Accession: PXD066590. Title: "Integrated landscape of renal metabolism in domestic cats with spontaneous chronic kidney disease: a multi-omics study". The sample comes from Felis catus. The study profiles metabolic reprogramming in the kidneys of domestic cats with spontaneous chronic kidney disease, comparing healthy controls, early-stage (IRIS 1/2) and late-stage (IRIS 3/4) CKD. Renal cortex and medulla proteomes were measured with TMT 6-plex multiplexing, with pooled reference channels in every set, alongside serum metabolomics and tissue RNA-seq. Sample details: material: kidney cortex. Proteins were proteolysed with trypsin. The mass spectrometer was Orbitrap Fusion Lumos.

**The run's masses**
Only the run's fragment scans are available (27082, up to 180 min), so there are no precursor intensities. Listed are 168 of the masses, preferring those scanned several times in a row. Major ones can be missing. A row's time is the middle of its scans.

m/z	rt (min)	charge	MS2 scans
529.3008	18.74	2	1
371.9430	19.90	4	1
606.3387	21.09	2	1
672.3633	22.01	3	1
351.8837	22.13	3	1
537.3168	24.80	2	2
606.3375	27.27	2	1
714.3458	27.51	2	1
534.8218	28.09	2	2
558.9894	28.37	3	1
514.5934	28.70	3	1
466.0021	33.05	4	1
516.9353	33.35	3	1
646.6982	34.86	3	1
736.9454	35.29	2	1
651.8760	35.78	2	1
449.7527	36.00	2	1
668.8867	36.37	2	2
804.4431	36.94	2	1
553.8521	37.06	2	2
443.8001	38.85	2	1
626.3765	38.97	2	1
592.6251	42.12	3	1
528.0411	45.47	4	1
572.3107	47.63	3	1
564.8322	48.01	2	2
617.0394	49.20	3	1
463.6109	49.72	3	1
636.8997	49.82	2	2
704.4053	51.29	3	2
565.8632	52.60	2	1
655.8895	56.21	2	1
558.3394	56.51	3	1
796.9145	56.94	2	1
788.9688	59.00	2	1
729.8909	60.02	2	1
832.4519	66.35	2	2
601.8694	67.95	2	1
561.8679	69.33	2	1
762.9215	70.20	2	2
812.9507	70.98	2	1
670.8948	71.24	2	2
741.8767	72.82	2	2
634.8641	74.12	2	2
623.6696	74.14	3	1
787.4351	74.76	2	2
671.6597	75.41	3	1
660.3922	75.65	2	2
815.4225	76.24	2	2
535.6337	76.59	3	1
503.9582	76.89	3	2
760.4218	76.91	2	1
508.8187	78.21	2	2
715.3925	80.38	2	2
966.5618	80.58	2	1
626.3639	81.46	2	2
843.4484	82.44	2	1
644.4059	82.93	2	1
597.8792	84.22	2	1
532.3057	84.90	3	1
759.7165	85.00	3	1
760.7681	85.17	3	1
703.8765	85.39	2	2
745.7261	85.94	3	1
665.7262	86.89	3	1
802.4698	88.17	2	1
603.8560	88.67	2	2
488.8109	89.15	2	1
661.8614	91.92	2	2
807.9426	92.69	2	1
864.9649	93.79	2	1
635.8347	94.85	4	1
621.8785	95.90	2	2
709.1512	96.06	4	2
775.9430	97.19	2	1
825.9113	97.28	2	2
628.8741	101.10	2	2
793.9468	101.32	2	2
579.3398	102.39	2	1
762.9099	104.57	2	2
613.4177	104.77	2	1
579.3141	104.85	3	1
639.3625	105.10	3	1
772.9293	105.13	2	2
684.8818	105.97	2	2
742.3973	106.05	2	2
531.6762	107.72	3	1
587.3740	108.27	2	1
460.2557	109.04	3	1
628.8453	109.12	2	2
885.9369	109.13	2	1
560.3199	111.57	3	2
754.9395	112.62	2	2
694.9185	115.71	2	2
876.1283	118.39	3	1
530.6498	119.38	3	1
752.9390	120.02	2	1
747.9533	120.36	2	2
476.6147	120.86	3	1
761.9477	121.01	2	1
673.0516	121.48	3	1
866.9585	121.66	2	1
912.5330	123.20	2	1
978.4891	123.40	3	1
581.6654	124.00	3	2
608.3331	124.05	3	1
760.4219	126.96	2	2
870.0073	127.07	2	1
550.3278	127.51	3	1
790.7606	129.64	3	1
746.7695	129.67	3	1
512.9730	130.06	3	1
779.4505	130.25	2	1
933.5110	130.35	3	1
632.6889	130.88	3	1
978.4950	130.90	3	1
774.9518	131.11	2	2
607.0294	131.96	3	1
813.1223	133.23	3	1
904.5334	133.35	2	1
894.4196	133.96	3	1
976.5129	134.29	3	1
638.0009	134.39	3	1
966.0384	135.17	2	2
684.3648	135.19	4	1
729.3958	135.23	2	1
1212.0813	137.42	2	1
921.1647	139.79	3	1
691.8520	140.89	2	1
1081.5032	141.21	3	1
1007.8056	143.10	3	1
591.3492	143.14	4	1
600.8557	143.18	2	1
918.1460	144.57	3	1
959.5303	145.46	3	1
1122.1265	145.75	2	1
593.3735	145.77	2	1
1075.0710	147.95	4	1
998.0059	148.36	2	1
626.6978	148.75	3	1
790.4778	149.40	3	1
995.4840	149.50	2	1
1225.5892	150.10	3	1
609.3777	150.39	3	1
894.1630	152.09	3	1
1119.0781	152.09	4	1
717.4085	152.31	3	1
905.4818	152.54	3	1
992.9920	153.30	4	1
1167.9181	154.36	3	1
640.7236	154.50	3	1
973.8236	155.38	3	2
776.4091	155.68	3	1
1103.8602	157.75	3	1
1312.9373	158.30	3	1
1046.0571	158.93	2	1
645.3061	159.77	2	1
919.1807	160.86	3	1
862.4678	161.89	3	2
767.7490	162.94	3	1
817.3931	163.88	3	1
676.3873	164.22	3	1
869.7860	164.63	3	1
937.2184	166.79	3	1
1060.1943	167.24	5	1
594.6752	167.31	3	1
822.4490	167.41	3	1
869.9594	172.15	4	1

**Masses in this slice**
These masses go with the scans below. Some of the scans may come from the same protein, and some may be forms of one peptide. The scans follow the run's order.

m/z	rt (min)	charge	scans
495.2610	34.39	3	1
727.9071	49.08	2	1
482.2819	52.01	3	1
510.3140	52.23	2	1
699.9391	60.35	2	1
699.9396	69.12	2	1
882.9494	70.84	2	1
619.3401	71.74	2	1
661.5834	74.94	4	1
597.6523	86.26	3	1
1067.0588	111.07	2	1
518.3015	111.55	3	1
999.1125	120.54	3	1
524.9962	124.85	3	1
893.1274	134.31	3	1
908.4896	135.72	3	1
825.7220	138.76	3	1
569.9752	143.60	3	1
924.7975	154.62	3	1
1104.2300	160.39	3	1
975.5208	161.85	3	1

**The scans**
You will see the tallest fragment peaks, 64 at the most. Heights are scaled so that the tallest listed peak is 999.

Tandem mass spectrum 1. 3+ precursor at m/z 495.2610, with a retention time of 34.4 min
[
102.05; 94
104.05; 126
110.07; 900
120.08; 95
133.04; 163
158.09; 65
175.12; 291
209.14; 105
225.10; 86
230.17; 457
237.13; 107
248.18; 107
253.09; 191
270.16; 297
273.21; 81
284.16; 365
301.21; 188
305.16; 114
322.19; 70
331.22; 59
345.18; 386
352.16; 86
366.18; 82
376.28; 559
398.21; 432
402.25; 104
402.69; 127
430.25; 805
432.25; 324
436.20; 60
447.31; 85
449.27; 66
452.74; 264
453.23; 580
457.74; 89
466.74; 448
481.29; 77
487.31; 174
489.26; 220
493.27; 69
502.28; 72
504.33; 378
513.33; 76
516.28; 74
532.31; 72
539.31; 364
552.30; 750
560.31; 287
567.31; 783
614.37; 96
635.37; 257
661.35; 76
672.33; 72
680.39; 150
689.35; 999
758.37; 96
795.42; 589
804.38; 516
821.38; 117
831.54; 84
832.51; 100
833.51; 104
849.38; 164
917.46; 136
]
Top hit: [TMT6plex]-AEHLDHVMFR 99%
From: Phosphoacetylglucosamine mutase (PGM3, A0ABI7XB34)
Matched peaks: 102.05 (imm. E), 104.05 (imm. M), 110.07 (imm. H), 120.08 (imm. F), 158.09 (y1-NH3), 175.12 (y1), 209.14 (int(HV-CO)), 225.10 (int(DH-CO)), 230.17 (intact tag), 237.13 (int(HV)), 253.09 (int(DH)), 273.21 (a1), 284.16 (b3 2+), 301.21 (b1), 305.16 (y2-NH3), 322.19 (y2), 345.18 (y5 2+), 352.16 (int(DHV)), 366.18 (int(HLD)), 398.21 (b5 2+), 402.25 (a2), 402.69 (y6 2+), 430.25 (b2), 436.20 (y3-NH3), 453.23 (y3), 457.74 (b6-H2O 2+), 466.74 (b6 2+), 489.26 (parent-H2O 3+), 516.28 (b7 2+), 539.31 (a3), 552.30 (y4), 567.31 (b3), 672.33 (y5-NH3), 680.39 (b4), 689.35 (y5), 795.42 (b5), 804.38 (y6), 917.46 (y7)

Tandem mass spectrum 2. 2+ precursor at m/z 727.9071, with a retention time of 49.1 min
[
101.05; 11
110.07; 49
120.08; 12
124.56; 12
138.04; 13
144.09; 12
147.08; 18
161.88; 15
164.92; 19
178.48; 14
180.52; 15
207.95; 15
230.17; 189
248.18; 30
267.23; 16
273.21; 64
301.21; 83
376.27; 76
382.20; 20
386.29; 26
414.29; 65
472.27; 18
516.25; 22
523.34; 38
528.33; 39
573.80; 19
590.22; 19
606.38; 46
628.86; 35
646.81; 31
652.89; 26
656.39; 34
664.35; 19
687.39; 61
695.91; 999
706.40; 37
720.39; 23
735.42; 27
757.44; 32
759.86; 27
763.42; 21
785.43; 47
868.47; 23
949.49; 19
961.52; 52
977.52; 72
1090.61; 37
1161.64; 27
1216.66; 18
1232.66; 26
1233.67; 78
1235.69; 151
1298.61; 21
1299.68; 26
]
Top hit: [TMT6plex]-AINQEM[Oxidation]FK[TMT6plex] 99%
From: Glycine N-acyltransferase-like protein (GLYAT, A0ABI7YFY7)
Matched peaks: 120.08 (imm. F), 230.17 (intact tag), 273.21 (a1), 301.21 (b1), 376.27 (y1), 386.29 (a2), 414.29 (b2), 523.34 (y2), 528.33 (b3), 606.38 (y3-CH4SO), 656.39 (b4), 695.91 (parent-CH4SO 2+), 735.42 (y4-CH4SO), 757.44 (a5), 785.43 (b5), 868.47 (b6-CH4SO), 977.52 (y6-CH4SO), 1090.61 (y7-CH4SO)

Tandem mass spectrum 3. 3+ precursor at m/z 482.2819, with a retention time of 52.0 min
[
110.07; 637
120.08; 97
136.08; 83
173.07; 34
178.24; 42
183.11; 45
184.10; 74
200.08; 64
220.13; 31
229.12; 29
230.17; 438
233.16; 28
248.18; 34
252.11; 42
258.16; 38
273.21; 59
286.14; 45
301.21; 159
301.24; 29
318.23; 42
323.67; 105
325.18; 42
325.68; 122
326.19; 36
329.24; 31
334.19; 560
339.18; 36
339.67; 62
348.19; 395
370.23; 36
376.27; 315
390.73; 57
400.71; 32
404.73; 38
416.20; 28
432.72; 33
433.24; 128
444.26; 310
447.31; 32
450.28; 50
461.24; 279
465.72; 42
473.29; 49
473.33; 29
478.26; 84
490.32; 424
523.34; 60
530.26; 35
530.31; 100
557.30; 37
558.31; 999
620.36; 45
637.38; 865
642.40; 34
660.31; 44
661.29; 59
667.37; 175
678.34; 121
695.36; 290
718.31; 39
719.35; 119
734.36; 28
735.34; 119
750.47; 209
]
Top hit: [TMT6plex]-VDNHLFNK[TMT6plex] 99%
From: Phosphatidylinositol 5-phosphate 4-kinase type-2 alpha (PIP4K2A, A0ABI7Y9Z0)
Matched peaks: 110.07 (imm. H), 120.08 (imm. F), 230.17 (intact tag), 252.11 (int(NH)), 301.24 (a1), 329.24 (b1), 339.18 (b4-H2O 2+), 339.67 (b4-NH3 2+), 348.19 (b4 2+), 376.27 (y1), 404.73 (b5 2+), 444.26 (b2), 473.29 (y2-NH3), 478.26 (b6 2+), 490.32 (y2), 530.31 (a3), 558.31 (b3), 620.36 (y3-NH3), 637.38 (y3), 667.37 (a4), 678.34 (b4-NH3), 695.36 (b4), 750.47 (y4)

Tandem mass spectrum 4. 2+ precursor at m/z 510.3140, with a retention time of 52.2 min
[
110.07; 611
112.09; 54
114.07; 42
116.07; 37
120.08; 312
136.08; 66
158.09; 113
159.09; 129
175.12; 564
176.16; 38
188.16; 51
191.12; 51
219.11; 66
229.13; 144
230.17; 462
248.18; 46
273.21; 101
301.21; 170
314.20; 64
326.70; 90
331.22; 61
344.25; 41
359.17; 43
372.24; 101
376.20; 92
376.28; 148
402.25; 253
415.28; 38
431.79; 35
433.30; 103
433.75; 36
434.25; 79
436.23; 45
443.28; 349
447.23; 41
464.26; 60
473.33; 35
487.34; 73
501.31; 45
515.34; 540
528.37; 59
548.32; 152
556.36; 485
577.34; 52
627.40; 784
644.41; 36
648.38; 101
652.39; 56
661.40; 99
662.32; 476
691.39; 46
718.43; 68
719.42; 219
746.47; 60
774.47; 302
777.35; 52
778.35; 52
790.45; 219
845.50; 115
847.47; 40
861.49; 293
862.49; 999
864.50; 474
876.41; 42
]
Top hit: [TMT6plex]-AAAIAFAR 99%
From: Dehydrogenase/reductase SDR family member 6 (BDH2, A0ABI8A0G2)
Matched peaks: 112.09 (imm. R-NH3), 120.08 (imm. F), 158.09 (y1-NH3), 175.12 (y1), 229.13 (y2-NH3), 230.17 (intact tag), 273.21 (a1), 301.21 (b1), 344.25 (a2), 372.24 (b2), 376.20 (y3-NH3), 415.28 (a3), 443.28 (b3), 447.23 (y4-NH3), 464.26 (y4), 501.31 (parent-H2O 2+), 528.37 (a4), 556.36 (b4), 577.34 (y5), 627.40 (b5), 648.38 (y6), 719.42 (y7), 746.47 (a6), 774.47 (b6), 845.50 (b7)

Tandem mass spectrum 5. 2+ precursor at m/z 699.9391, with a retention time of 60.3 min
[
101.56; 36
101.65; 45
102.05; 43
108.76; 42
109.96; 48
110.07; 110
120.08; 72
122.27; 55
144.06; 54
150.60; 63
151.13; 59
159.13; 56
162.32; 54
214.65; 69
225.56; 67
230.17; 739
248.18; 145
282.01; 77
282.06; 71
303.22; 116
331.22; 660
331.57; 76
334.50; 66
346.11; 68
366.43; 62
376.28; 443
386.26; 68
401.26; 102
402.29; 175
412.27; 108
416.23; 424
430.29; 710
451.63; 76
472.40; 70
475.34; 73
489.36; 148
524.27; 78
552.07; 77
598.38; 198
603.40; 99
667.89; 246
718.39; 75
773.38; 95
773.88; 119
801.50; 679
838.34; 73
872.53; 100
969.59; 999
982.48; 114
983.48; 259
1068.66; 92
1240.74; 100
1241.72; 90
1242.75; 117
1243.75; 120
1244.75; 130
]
Top hit: [TMT6plex]-TVPAPTNLK[TMT6plex] 99%
From: Collagen type XII alpha 1 chain (COL12A1, A0ABI7XGY5)
Matched peaks: 230.17 (intact tag), 303.22 (a1), 331.22 (b1), 376.28 (y1), 401.26 (y5 2+), 402.29 (a2), 412.27 (b2-H2O), 430.29 (b2), 489.36 (y2), 598.38 (b4), 603.40 (y3), 801.50 (y5), 872.53 (y6), 969.59 (y7), 1068.66 (y8)

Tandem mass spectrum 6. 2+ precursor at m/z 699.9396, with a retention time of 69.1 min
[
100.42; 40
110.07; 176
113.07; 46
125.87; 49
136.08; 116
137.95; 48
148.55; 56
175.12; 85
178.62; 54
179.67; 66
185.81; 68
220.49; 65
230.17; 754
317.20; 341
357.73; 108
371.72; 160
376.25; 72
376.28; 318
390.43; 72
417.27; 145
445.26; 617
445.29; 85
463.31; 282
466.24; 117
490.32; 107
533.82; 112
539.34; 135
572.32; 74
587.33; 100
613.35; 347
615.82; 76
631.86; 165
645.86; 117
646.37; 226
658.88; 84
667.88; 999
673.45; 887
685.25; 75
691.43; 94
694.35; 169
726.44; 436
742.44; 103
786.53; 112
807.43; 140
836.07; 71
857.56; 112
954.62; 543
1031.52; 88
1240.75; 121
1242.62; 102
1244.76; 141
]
Top hit: [TMT6plex]-SQPALPISK[TMT6plex] 99%
From: Lymphocyte specific protein 1 (LSP1, A0ABI7W3R6)
Matched peaks: 230.17 (intact tag), 317.20 (b1), 376.28 (y1), 417.27 (a2), 445.26 (b2), 445.29 (y2-H2O), 463.31 (y2), 613.35 (b4), 673.45 (y4), 691.43 (parent-NH3 2+), 726.44 (b5), 786.53 (y5), 857.56 (y6), 954.62 (y7)

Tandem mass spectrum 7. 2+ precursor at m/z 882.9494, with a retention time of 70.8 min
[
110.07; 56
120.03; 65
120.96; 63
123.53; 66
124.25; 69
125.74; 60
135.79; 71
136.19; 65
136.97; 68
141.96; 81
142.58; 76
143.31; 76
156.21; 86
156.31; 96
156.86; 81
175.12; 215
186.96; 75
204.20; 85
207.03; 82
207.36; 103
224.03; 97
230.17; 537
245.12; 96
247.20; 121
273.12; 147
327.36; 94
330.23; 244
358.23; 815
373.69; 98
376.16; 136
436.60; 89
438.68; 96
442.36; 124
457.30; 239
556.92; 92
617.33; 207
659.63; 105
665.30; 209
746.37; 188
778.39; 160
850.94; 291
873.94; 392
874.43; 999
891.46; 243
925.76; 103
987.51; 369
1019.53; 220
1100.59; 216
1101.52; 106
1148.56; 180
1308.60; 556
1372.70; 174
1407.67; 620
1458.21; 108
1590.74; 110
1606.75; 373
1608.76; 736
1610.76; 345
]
Top hit: [TMT6plex]-QVC[Carbamidomethyl]EQLISGQMSR 99%
From: Collagen type XII alpha 1 chain (COL12A1, A0ABI7XGY5)
Matched peaks: 175.12 (y1), 230.17 (intact tag), 245.12 (y2-NH3), 273.12 (int(SGQ)), 330.23 (a1), 358.23 (b1), 376.16 (y3-NH3), 457.30 (b2), 617.33 (b3), 665.30 (y6), 746.37 (b4), 778.39 (y7), 873.94 (parent-H2O 2+), 874.43 (b5), 891.46 (y8), 987.51 (b6), 1019.53 (y9), 1100.59 (b7), 1148.56 (y10), 1308.60 (y11), 1372.70 (b10), 1407.67 (y12)

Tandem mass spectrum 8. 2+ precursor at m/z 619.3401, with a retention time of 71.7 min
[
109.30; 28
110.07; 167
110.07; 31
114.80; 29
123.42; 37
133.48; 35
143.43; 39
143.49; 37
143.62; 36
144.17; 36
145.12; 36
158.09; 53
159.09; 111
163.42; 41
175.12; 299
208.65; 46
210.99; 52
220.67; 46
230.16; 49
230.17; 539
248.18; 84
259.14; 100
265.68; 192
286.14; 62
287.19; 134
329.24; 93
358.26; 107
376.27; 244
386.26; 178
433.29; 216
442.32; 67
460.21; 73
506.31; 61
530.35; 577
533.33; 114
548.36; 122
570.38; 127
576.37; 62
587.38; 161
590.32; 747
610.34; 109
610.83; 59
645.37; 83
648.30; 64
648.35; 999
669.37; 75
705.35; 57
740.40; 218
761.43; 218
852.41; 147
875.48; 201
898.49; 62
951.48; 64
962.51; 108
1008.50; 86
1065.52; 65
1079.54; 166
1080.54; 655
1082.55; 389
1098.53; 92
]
Top hit: [TMT6plex]-GVFDLNSTR 99%
From: Probable imidazolonepropionase (AMDHD1, A0ABI7XUB9)
Matched peaks: 158.09 (y1-NH3), 175.12 (y1), 230.17 (intact tag), 259.14 (y2-NH3), 287.19 (b1), 358.26 (a2), 386.26 (b2), 460.21 (y4-NH3), 533.33 (b3), 590.32 (y5), 610.34 (parent-H2O 2+), 610.83 (parent-NH3 2+), 648.35 (b4), 705.35 (y6), 761.43 (b5), 852.41 (y7), 875.48 (b6), 951.48 (y8), 962.51 (b7)

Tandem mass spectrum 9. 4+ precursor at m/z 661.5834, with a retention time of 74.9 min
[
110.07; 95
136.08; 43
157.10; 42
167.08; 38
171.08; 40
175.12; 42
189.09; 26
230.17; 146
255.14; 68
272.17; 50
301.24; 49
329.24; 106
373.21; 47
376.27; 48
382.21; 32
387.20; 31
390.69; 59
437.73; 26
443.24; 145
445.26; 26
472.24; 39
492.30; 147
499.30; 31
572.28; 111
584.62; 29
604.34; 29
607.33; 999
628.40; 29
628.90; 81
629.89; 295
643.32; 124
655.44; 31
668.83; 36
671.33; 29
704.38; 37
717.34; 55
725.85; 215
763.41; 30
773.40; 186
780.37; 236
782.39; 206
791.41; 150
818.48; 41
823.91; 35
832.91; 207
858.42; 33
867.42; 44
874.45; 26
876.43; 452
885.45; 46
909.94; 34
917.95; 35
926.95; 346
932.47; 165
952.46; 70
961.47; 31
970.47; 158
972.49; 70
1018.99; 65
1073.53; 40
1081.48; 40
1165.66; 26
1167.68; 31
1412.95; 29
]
Top hit: [TMT6plex]-VYDPSTSTLNVRWDHAEGNPR 99%
From: Collagen type XII alpha 1 chain (COL12A1, A0ABI7XGY5)
Matched peaks: 110.07 (imm. H), 136.08 (imm. Y), 171.08 (int(ST-H2O)), 175.12 (y1), 189.09 (int(ST)), 230.17 (intact tag), 255.14 (y2-NH3), 272.17 (y2), 301.24 (a1), 329.24 (b1), 390.69 (y7 2+), 443.24 (y4), 492.30 (b2), 572.28 (y5), 584.62 (y15 3+), 607.33 (b3), 643.32 (y6), 668.83 (y11 2+), 704.38 (b4), 717.34 (y12-NH3 2+), 725.85 (y12 2+), 763.41 (a5), 773.40 (b5-H2O), 780.37 (y7), 782.39 (y13 2+), 791.41 (b5), 823.91 (y14-H2O 2+), 832.91 (y14 2+), 867.42 (y15-H2O 2+), 874.45 (b6-H2O), 876.43 (y15 2+), 917.95 (y16-H2O 2+), 926.95 (y16 2+), 932.47 (b14 2+), 970.47 (y17 2+), 1018.99 (y18 2+), 1081.48 (y9)

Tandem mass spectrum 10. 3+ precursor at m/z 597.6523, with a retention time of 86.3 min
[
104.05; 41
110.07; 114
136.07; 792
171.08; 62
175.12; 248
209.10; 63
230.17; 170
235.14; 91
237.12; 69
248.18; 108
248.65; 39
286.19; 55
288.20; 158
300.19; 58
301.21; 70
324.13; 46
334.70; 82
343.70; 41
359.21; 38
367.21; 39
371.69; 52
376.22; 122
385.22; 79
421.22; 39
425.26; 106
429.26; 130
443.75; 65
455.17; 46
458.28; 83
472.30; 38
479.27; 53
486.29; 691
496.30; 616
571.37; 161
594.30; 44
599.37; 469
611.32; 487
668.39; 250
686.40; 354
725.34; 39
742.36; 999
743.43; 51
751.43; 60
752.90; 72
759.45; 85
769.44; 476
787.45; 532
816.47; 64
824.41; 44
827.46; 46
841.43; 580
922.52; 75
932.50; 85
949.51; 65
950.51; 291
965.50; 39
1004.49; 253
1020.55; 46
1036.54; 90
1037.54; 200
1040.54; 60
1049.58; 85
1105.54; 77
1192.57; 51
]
Top hit: [TMT6plex]-AQGLSTYVMDAHIR 99%
From: Glycine N-acyltransferase-like protein (GLYAT, A0ABI7YFY7)
Matched peaks: 104.05 (imm. M), 110.07 (imm. H), 136.07 (imm. Y), 175.12 (y1), 209.10 (int(AH)), 230.17 (intact tag), 248.65 (y4 2+), 288.20 (y2), 301.21 (b1), 324.13 (int(DAH)), 371.69 (y6 2+), 421.22 (y7 2+), 425.26 (y3), 429.26 (b2), 455.17 (int(MDAH)), 479.27 (y4-NH3), 486.29 (b3), 496.30 (y4), 571.37 (a4), 594.30 (y5-NH3), 599.37 (b4), 611.32 (y5), 668.39 (b5-H2O), 686.40 (b5), 725.34 (y6-NH3), 742.36 (y6), 759.45 (a6), 769.44 (b6-H2O), 787.45 (b6), 824.41 (y7-NH3), 841.43 (y7), 922.52 (a7), 932.50 (b7-H2O), 950.51 (b7), 1004.49 (y8), 1049.58 (b8), 1105.54 (y9), 1192.57 (y10)

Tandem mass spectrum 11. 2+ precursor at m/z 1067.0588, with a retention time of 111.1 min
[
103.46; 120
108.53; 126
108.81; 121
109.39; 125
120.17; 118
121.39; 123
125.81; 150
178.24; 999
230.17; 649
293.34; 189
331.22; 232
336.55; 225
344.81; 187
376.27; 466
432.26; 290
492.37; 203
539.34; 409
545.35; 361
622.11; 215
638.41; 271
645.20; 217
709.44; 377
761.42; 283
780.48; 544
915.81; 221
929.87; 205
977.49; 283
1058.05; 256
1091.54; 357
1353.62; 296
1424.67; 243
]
Top hit: [TMT6plex]-TTLSESENFDAAVYK[TMT6plex] 99%
From: N-acylethanolamine-hydrolyzing acid amidase (NAAA, A0ABI7X3P4)
Matched peaks: 230.17 (intact tag), 331.22 (b1), 376.27 (y1), 432.26 (b2), 539.34 (y2), 545.35 (b3), 638.41 (y3), 709.44 (y4), 761.42 (b5), 780.48 (y5), 977.49 (b7), 1058.05 (parent-H2O 2+), 1091.54 (b8), 1353.62 (b10), 1424.67 (b11)

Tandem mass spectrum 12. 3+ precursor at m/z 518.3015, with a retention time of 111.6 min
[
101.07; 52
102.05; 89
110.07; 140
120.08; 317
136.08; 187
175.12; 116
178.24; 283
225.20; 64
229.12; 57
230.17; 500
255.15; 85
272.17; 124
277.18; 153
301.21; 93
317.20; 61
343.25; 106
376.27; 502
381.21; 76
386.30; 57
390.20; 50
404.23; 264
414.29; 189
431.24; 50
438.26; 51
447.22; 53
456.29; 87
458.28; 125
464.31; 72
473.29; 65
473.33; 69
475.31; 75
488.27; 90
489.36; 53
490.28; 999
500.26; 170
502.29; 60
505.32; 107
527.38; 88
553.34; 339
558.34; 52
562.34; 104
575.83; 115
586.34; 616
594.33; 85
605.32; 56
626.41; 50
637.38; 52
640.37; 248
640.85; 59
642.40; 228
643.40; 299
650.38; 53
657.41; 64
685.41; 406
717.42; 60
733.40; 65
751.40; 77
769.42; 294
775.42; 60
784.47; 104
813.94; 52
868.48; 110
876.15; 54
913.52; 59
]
Top hit: [TMT6plex]-LDQVVESPAIPR 99%
From: Ankyrin 1 (ANK1, A0ABI8A0S6)
Matched peaks: 101.07 (imm. Q), 102.05 (imm. E), 175.12 (y1), 230.17 (intact tag), 255.15 (y2-NH3), 272.17 (y2), 277.18 (y5 2+), 343.25 (b1), 456.29 (y4), 458.28 (b2), 553.34 (y5), 558.34 (a3), 586.34 (b3), 640.37 (y6), 657.41 (a4), 685.41 (b4), 751.40 (y7-H2O), 769.42 (y7), 784.47 (b5), 868.48 (y8), 913.52 (b6)

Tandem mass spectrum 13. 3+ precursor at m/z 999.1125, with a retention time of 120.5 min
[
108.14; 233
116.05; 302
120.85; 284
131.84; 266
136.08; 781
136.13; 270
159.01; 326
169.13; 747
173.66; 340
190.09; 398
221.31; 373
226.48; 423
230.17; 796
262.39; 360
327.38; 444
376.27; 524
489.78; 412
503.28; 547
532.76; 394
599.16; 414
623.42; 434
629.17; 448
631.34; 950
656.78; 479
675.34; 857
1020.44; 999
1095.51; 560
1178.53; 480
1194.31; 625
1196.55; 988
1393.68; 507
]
Top hit: [TMT6plex]-C[Carbamidomethyl]LQC[Carbamidomethyl]GGDGTTC[Carbamidomethyl]YPVTGTFDANDLSR with an M+1 precursor 90%
From: Papilin, proteoglycan like sulfated glycoprotein (PAPLN, A0ABI7ZKJ8)
Matched peaks: 136.08 (imm. Y), 230.17 (intact tag), 503.28 (b2), 631.34 (b3), 675.34 (y6), 1020.44 (b7), 1095.51 (y10), 1196.55 (y11)

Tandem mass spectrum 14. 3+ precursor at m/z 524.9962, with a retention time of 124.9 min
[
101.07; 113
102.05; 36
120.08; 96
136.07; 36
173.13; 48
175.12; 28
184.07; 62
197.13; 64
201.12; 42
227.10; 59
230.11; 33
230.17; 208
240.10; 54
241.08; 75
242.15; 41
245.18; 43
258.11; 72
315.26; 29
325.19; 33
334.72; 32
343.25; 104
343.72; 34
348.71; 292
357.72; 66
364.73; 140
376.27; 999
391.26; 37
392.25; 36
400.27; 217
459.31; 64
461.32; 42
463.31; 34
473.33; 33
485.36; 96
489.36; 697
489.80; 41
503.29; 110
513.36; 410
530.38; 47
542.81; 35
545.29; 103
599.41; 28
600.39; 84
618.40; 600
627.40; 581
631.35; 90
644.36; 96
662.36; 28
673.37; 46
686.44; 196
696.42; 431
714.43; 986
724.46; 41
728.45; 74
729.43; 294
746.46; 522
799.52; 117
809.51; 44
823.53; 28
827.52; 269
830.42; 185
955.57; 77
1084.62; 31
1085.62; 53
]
Top hit: [TMT6plex]-LGINSLQELK[TMT6plex] 99%
From: Tumor protein D52 (TPD52, A0ABI7W8N9)
Matched peaks: 101.07 (imm. Q), 102.05 (imm. E), 173.13 (int(SL-CO)), 201.12 (int(SL)), 230.11 (int(QE-CO)), 230.17 (intact tag), 240.10 (int(QE-H2O)), 242.15 (int(LQ)), 245.18 (y2 2+), 258.11 (int(QE)), 315.26 (a1), 343.25 (b1), 364.73 (y4-H2O 2+), 376.27 (y1), 400.27 (b2), 485.36 (a3), 489.36 (y2), 513.36 (b3), 599.41 (a4), 600.39 (y3-H2O), 618.40 (y3), 627.40 (b4), 686.44 (a5), 696.42 (b5-H2O), 714.43 (b5), 728.45 (y4-H2O), 729.43 (y4-NH3), 746.46 (y4), 799.52 (a6), 809.51 (b6-H2O), 827.52 (b6), 955.57 (b7), 1084.62 (b8)

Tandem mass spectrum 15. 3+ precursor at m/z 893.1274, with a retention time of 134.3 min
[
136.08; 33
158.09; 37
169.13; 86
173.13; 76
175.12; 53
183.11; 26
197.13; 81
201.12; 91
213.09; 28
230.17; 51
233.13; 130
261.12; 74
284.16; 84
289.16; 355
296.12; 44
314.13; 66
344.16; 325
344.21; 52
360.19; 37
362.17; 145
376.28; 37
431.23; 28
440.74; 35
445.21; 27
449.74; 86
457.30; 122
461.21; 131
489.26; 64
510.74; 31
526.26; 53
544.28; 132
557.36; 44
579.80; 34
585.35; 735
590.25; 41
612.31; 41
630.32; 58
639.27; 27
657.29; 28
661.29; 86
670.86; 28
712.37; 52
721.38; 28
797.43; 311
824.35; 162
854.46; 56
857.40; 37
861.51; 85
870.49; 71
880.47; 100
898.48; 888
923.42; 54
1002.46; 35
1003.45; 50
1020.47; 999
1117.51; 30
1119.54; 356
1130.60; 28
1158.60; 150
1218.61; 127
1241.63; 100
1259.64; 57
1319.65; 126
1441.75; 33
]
Top hit: [TMT6plex]-NLQPDTPYTVTVVPVYAEGDGGR 99%
From: Collagen type XII alpha 1 chain (COL12A1, A0ABI7XGY5)
Matched peaks: 136.08 (imm. Y), 158.09 (y1-NH3), 169.13 (int(VP-CO)), 173.13 (int(TV-CO)), 175.12 (y1), 183.11 (int(TV-H2O)), 197.13 (int(VP)), 201.12 (int(TV)), 213.09 (int(PD)), 230.17 (intact tag), 233.13 (int(PY-CO)), 261.12 (int(PY)), 289.16 (y3), 296.12 (int(PDT-H2O)), 314.13 (int(PDT)), 344.16 (int(TPY-H2O)), 344.21 (b1), 360.19 (int(PVY)), 362.17 (int(TPY)), 431.23 (int(PVYA)), 457.30 (b2), 461.21 (y5), 510.74 (y10 2+), 557.36 (a3), 585.35 (b3), 590.25 (y6), 661.29 (y7), 797.43 (b5), 824.35 (y8), 870.49 (a6), 880.47 (b6-H2O), 898.48 (b6), 923.42 (y9), 1002.46 (y10-H2O), 1003.45 (y10-NH3), 1020.47 (y10), 1119.54 (y11), 1130.60 (a8), 1158.60 (b8), 1218.61 (y12), 1241.63 (b9-H2O), 1259.64 (b9), 1319.65 (y13), 1441.75 (b11-H2O)

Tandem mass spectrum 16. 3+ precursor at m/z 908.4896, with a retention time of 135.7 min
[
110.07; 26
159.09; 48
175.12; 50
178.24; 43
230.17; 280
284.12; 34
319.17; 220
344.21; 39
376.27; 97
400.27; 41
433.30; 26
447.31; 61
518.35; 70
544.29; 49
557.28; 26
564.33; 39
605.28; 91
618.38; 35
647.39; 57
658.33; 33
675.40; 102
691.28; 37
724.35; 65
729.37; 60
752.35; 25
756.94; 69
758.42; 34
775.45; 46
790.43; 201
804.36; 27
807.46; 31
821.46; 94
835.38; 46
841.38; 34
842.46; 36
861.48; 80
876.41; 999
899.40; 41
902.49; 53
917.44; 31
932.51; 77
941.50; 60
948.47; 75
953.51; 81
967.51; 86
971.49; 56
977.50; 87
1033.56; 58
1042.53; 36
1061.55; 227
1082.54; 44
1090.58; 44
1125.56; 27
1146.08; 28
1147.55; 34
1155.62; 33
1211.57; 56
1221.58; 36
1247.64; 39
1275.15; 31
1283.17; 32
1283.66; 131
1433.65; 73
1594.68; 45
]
Top hit: [TMT6plex]-NAENAIEALK[TMT6plex]EYEPEMGK[TMT6plex] 99%
From: Sarcoplasmic/endoplasmic reticulum calcium ATPase 2 (ATP2A2, Q00779)
Matched peaks: 230.17 (intact tag), 344.21 (b1), 376.27 (y1), 433.30 (y2), 544.29 (b3), 564.33 (y3), 658.33 (b4), 729.37 (b5), 756.94 (b10 2+), 790.43 (y5), 821.46 (b11 2+), 842.46 (b6), 902.49 (parent-H2O 3+), 941.50 (y12 2+), 967.51 (b13 2+), 971.49 (b7), 1033.56 (y14 2+), 1042.53 (b8), 1082.54 (y7), 1090.58 (y15 2+), 1146.08 (b16 2+), 1155.62 (b9), 1211.57 (y8)
Looks chimeric with: [TMT6plex]-MEDFM[Oxidation]LLC[Carbamidomethyl]PDGSR, 2+, precursor 908.42. Ions: 175.12 (y1), 319.17 (y3), 605.28 (b3), 691.28 (y6), 804.36 (y7), 917.44 (y8)

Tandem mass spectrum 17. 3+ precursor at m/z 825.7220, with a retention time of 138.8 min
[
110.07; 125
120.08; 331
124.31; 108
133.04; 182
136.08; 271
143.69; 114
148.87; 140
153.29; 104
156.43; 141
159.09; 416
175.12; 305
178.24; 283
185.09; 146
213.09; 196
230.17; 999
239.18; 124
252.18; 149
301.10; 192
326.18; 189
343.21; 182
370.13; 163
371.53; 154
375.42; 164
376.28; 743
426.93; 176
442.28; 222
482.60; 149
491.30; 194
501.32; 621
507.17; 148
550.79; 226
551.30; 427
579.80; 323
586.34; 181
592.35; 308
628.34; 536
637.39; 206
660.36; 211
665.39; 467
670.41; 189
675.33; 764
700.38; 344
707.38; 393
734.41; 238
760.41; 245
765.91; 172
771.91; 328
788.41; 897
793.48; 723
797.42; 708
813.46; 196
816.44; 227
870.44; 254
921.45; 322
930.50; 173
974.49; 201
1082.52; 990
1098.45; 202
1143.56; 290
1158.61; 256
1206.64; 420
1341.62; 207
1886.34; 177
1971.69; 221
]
Top hit: [TMT6plex]-SDGWLWC[Carbamidomethyl]GTTPDYDTDK[TMT6plex] 99%
From: Mannose receptor C-type 1 (MRC1, A0ABI7XE34)
Matched peaks: 133.04 (imm. C(cam)), 136.08 (imm. Y), 159.09 (imm. W), 230.17 (intact tag), 376.28 (y1), 491.30 (y2), 592.35 (y3), 675.33 (b4), 707.38 (y4), 760.41 (a5), 788.41 (b5), 870.44 (y5), 974.49 (b6), 1082.52 (y7), 1341.62 (y10)
Looks chimeric with: [TMT6plex]-SALPTSGSSTGELELLAGEVPAR, 3+, precursor 824.44. Ions: 175.12 (y1), 343.21 (y3), 442.28 (y4), 501.32 (b3), 628.34 (y6), 930.50 (b8)

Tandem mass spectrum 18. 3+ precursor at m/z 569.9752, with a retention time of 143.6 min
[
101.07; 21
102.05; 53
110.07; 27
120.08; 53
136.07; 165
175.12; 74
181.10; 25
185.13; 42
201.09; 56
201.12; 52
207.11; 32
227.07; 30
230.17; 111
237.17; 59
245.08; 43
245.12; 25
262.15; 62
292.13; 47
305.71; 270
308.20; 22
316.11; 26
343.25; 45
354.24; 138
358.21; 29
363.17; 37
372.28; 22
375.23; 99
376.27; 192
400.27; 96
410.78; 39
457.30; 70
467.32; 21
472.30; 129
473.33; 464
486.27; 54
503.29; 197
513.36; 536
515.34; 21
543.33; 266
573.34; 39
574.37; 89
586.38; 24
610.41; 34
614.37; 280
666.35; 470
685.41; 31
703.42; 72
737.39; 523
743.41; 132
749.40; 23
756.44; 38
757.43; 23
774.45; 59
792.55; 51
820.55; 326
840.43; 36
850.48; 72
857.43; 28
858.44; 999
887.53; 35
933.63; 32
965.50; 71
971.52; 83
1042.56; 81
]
Top hit: [TMT6plex]-LEAAEDIAYQLSR 99%
From: Prohibitin (PHB, A8WA76)
Matched peaks: 101.07 (imm. Q), 102.05 (imm. E), 136.07 (imm. Y), 175.12 (y1), 185.13 (int(IA)), 201.09 (int(EA)), 201.12 (int(LS)), 227.07 (int(ED-H2O)), 230.17 (intact tag), 245.08 (int(ED)), 245.12 (y2-NH3), 262.15 (y2), 292.13 (int(YQ)), 316.11 (int(AED)), 343.25 (b1), 358.21 (y3-NH3), 363.17 (int(AYQ)), 375.23 (y3), 472.30 (b2), 486.27 (y4-NH3), 503.29 (y4), 515.34 (a3), 543.33 (b3), 586.38 (a4), 614.37 (b4), 666.35 (y5), 737.39 (y6), 743.41 (b5), 840.43 (b6-H2O), 850.48 (y7), 858.44 (b6), 965.50 (y8), 971.52 (b7), 1042.56 (b8)
Looks chimeric with: [TMT6plex]-GILPPILAETPK[TMT6plex], 3+, precursor 569.70. Ions: 376.27 (y1), 400.27 (b2), 473.33 (y2), 513.36 (b3), 574.37 (y3), 610.41 (b4), 703.42 (y4), 774.45 (y5), 820.55 (b6), 887.53 (y6), 933.63 (b7)

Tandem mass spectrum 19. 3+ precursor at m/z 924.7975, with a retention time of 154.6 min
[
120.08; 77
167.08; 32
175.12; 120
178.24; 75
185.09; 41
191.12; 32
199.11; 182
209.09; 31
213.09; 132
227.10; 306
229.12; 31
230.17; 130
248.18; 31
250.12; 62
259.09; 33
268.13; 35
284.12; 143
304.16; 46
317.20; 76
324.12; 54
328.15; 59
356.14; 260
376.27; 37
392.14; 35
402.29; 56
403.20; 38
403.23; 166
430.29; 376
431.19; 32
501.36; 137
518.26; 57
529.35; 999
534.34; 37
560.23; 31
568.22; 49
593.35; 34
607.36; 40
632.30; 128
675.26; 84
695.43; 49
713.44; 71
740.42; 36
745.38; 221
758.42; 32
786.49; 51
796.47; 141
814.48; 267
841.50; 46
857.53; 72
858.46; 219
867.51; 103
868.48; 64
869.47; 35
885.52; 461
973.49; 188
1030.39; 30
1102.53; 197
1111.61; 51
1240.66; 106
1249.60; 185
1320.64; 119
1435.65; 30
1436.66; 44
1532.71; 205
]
Top hit: [TMT6plex]-SLVPSTAPEEPDAFEDIINDVER 99%
From: Growth factor receptor bound protein 10 (GRB10, A0ABI7X492)
Matched peaks: 120.08 (imm. F), 167.08 (int(PS-H2O)), 175.12 (y1), 185.09 (int(PS)), 199.11 (int(PE-CO)), 209.09 (int(PE-H2O)), 213.09 (int(PD)), 227.10 (int(PE)), 229.12 (int(DI)), 230.17 (intact tag), 259.09 (int(EE)), 284.12 (int(PDA)), 304.16 (y2), 317.20 (b1), 356.14 (int(PEE)), 392.14 (int(FED)), 402.29 (a2), 403.23 (y3), 430.29 (b2), 431.19 (int(PDAF)), 501.36 (a3), 518.26 (y4), 529.35 (b3), 560.23 (int(PDAFE)), 568.22 (int(PEEPD)), 632.30 (y5), 675.26 (int(PDAFED)), 695.43 (b5-H2O), 713.44 (b5), 745.38 (y6), 786.49 (a6), 796.47 (b6-H2O), 814.48 (b6), 857.53 (a7), 858.46 (y7), 867.51 (b7-H2O), 885.52 (b7), 973.49 (y8), 1102.53 (y9), 1111.61 (b9), 1240.66 (b10), 1249.60 (y10), 1320.64 (y11), 1435.65 (y12), 1436.66 (y12 13C), 1532.71 (y13)

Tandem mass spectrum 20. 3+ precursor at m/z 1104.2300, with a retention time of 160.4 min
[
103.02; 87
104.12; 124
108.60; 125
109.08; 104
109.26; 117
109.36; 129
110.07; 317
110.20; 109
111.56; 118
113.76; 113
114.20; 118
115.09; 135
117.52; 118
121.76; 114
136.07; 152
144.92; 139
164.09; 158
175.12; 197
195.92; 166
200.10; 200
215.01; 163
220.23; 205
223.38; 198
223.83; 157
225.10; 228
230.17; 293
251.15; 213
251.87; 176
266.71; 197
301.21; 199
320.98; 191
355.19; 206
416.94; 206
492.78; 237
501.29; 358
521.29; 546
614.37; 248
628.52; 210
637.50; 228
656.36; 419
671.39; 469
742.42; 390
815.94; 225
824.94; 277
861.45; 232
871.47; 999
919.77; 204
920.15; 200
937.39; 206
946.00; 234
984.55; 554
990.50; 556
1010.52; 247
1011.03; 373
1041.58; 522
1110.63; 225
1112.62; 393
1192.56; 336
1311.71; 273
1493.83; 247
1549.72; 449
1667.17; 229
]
Top hit: [TMT6plex]-AAELGAELGAQAISHLEEVSDEGIAAMATAR 99%
From: Probable imidazolonepropionase (AMDHD1, A0ABI7XUB9)
Matched peaks: 110.07 (imm. H), 175.12 (y1), 200.10 (int(AQ)), 225.10 (int(SH)), 230.17 (intact tag), 251.15 (int(HL)), 301.21 (b1), 501.29 (b3), 614.37 (b4), 671.39 (b5), 742.42 (b6), 815.94 (b15-H2O 2+), 824.94 (b15 2+), 871.47 (b7), 946.00 (b17 2+), 984.55 (b8), 990.50 (y10), 1010.52 (b18 2+), 1011.03 (b18 2+ 13C), 1041.58 (b9), 1112.62 (b10), 1192.56 (y12), 1311.71 (b12), 1549.72 (y15)

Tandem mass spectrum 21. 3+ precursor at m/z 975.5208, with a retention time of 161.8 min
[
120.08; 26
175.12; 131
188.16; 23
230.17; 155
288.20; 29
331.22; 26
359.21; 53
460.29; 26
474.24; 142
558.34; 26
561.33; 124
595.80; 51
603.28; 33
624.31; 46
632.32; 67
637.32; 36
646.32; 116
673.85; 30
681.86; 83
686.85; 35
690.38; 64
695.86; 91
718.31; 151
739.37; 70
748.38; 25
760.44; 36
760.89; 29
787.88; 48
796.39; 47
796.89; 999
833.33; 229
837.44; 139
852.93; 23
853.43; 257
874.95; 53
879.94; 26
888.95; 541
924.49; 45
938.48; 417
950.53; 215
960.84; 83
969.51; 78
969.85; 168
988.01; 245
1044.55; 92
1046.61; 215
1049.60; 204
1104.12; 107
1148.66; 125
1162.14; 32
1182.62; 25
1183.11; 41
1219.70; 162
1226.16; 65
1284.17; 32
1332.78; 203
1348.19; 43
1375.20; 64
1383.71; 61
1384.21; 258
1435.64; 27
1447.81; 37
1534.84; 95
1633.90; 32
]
Top hit: [TMT6plex]-EDEDDK[TMT6plex]TVSDLAVVLFETATLR 99%
From: Histidine kinase/HSP90-like ATPase domain-containing protein (HSP90B1, A0ABI7Y6V5)
Matched peaks: 120.08 (imm. F), 175.12 (y1), 230.17 (intact tag), 288.20 (y2), 331.22 (a1), 359.21 (b1), 460.29 (y4), 474.24 (b2), 561.33 (y5), 595.80 (b6 2+), 603.28 (b3), 637.32 (b7-H2O 2+), 646.32 (b7 2+), 686.85 (b8-H2O 2+), 690.38 (y6), 695.86 (b8 2+), 718.31 (b4), 739.37 (b9 2+), 787.88 (b10-H2O 2+), 796.89 (b10 2+), 833.33 (b5), 837.44 (y7), 853.43 (b11 2+), 879.94 (b12-H2O 2+), 888.95 (b12 2+), 938.48 (b13 2+), 950.53 (y8), 969.51 (parent-H2O 3+), 969.85 (parent-NH3 3+), 988.01 (b14 2+), 1044.55 (b15 2+), 1046.61 (y17 2+), 1049.60 (y9), 1104.12 (y18 2+), 1148.66 (y10), 1182.62 (b17 2+), 1183.11 (b17 2+ 13C), 1219.70 (y11), 1226.16 (y20 2+), 1332.78 (y12), 1447.81 (y13), 1534.84 (y14), 1633.90 (y15)

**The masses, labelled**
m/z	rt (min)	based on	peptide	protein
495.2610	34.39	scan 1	[TMT6plex]-AEHLDHVMFR	PGM3
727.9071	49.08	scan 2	[TMT6plex]-AINQEM[Oxidation]FK[TMT6plex]	GLYAT
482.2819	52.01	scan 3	[TMT6plex]-VDNHLFNK[TMT6plex]	PIP4K2A
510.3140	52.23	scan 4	[TMT6plex]-AAAIAFAR	BDH2
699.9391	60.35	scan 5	[TMT6plex]-TVPAPTNLK[TMT6plex]	COL12A1
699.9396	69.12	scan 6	[TMT6plex]-SQPALPISK[TMT6plex]	LSP1
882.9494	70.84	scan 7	[TMT6plex]-QVC[Carbamidomethyl]EQLISGQMSR	COL12A1
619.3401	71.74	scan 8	[TMT6plex]-GVFDLNSTR	AMDHD1
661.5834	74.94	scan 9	[TMT6plex]-VYDPSTSTLNVRWDHAEGNPR	COL12A1
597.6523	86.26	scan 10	[TMT6plex]-AQGLSTYVMDAHIR	GLYAT
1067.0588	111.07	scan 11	[TMT6plex]-TTLSESENFDAAVYK[TMT6plex]	NAAA
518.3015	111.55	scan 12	[TMT6plex]-LDQVVESPAIPR	ANK1
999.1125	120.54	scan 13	[TMT6plex]-C[Carbamidomethyl]LQC[Carbamidomethyl]GGDGTTC[Carbamidomethyl]YPVTGTFDANDLSR with an M+1 precursor	PAPLN
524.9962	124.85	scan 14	[TMT6plex]-LGINSLQELK[TMT6plex]	TPD52
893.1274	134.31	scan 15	[TMT6plex]-NLQPDTPYTVTVVPVYAEGDGGR	COL12A1
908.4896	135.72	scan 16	[TMT6plex]-NAENAIEALK[TMT6plex]EYEPEMGK[TMT6plex]	ATP2A2
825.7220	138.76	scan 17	[TMT6plex]-SDGWLWC[Carbamidomethyl]GTTPDYDTDK[TMT6plex]	MRC1
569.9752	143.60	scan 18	[TMT6plex]-LEAAEDIAYQLSR	PHB
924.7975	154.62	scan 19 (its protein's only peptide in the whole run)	[TMT6plex]-SLVPSTAPEEPDAFEDIINDVER	GRB10 (rests on one peptide)
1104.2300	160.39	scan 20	[TMT6plex]-AAELGAELGAQAISHLEEVSDEGIAAMATAR	AMDHD1
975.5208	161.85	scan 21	[TMT6plex]-EDEDDK[TMT6plex]TVSDLAVVLFETATLR	HSP90B1

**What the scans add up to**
- Scans 2 and 10: 2 peptides of Glycine N-acyltransferase-like protein (GLYAT, A0ABI7YFY7). These scans cover residues 161-168 and 238-251 of its 295 residues.
- Scans 5, 7, 9 and 15: 4 peptides of Collagen type XII alpha 1 chain (COL12A1, A0ABI7XGY5). These scans cover residues 1653-1661, 1851-1871, 1901-1923 and 2909-2921 of its 3062 residues.
- Scans 8 and 20: 2 peptides of Probable imidazolonepropionase (AMDHD1, A0ABI7XUB9). These scans cover residues 317-325 and 350-380 of its 507 residues.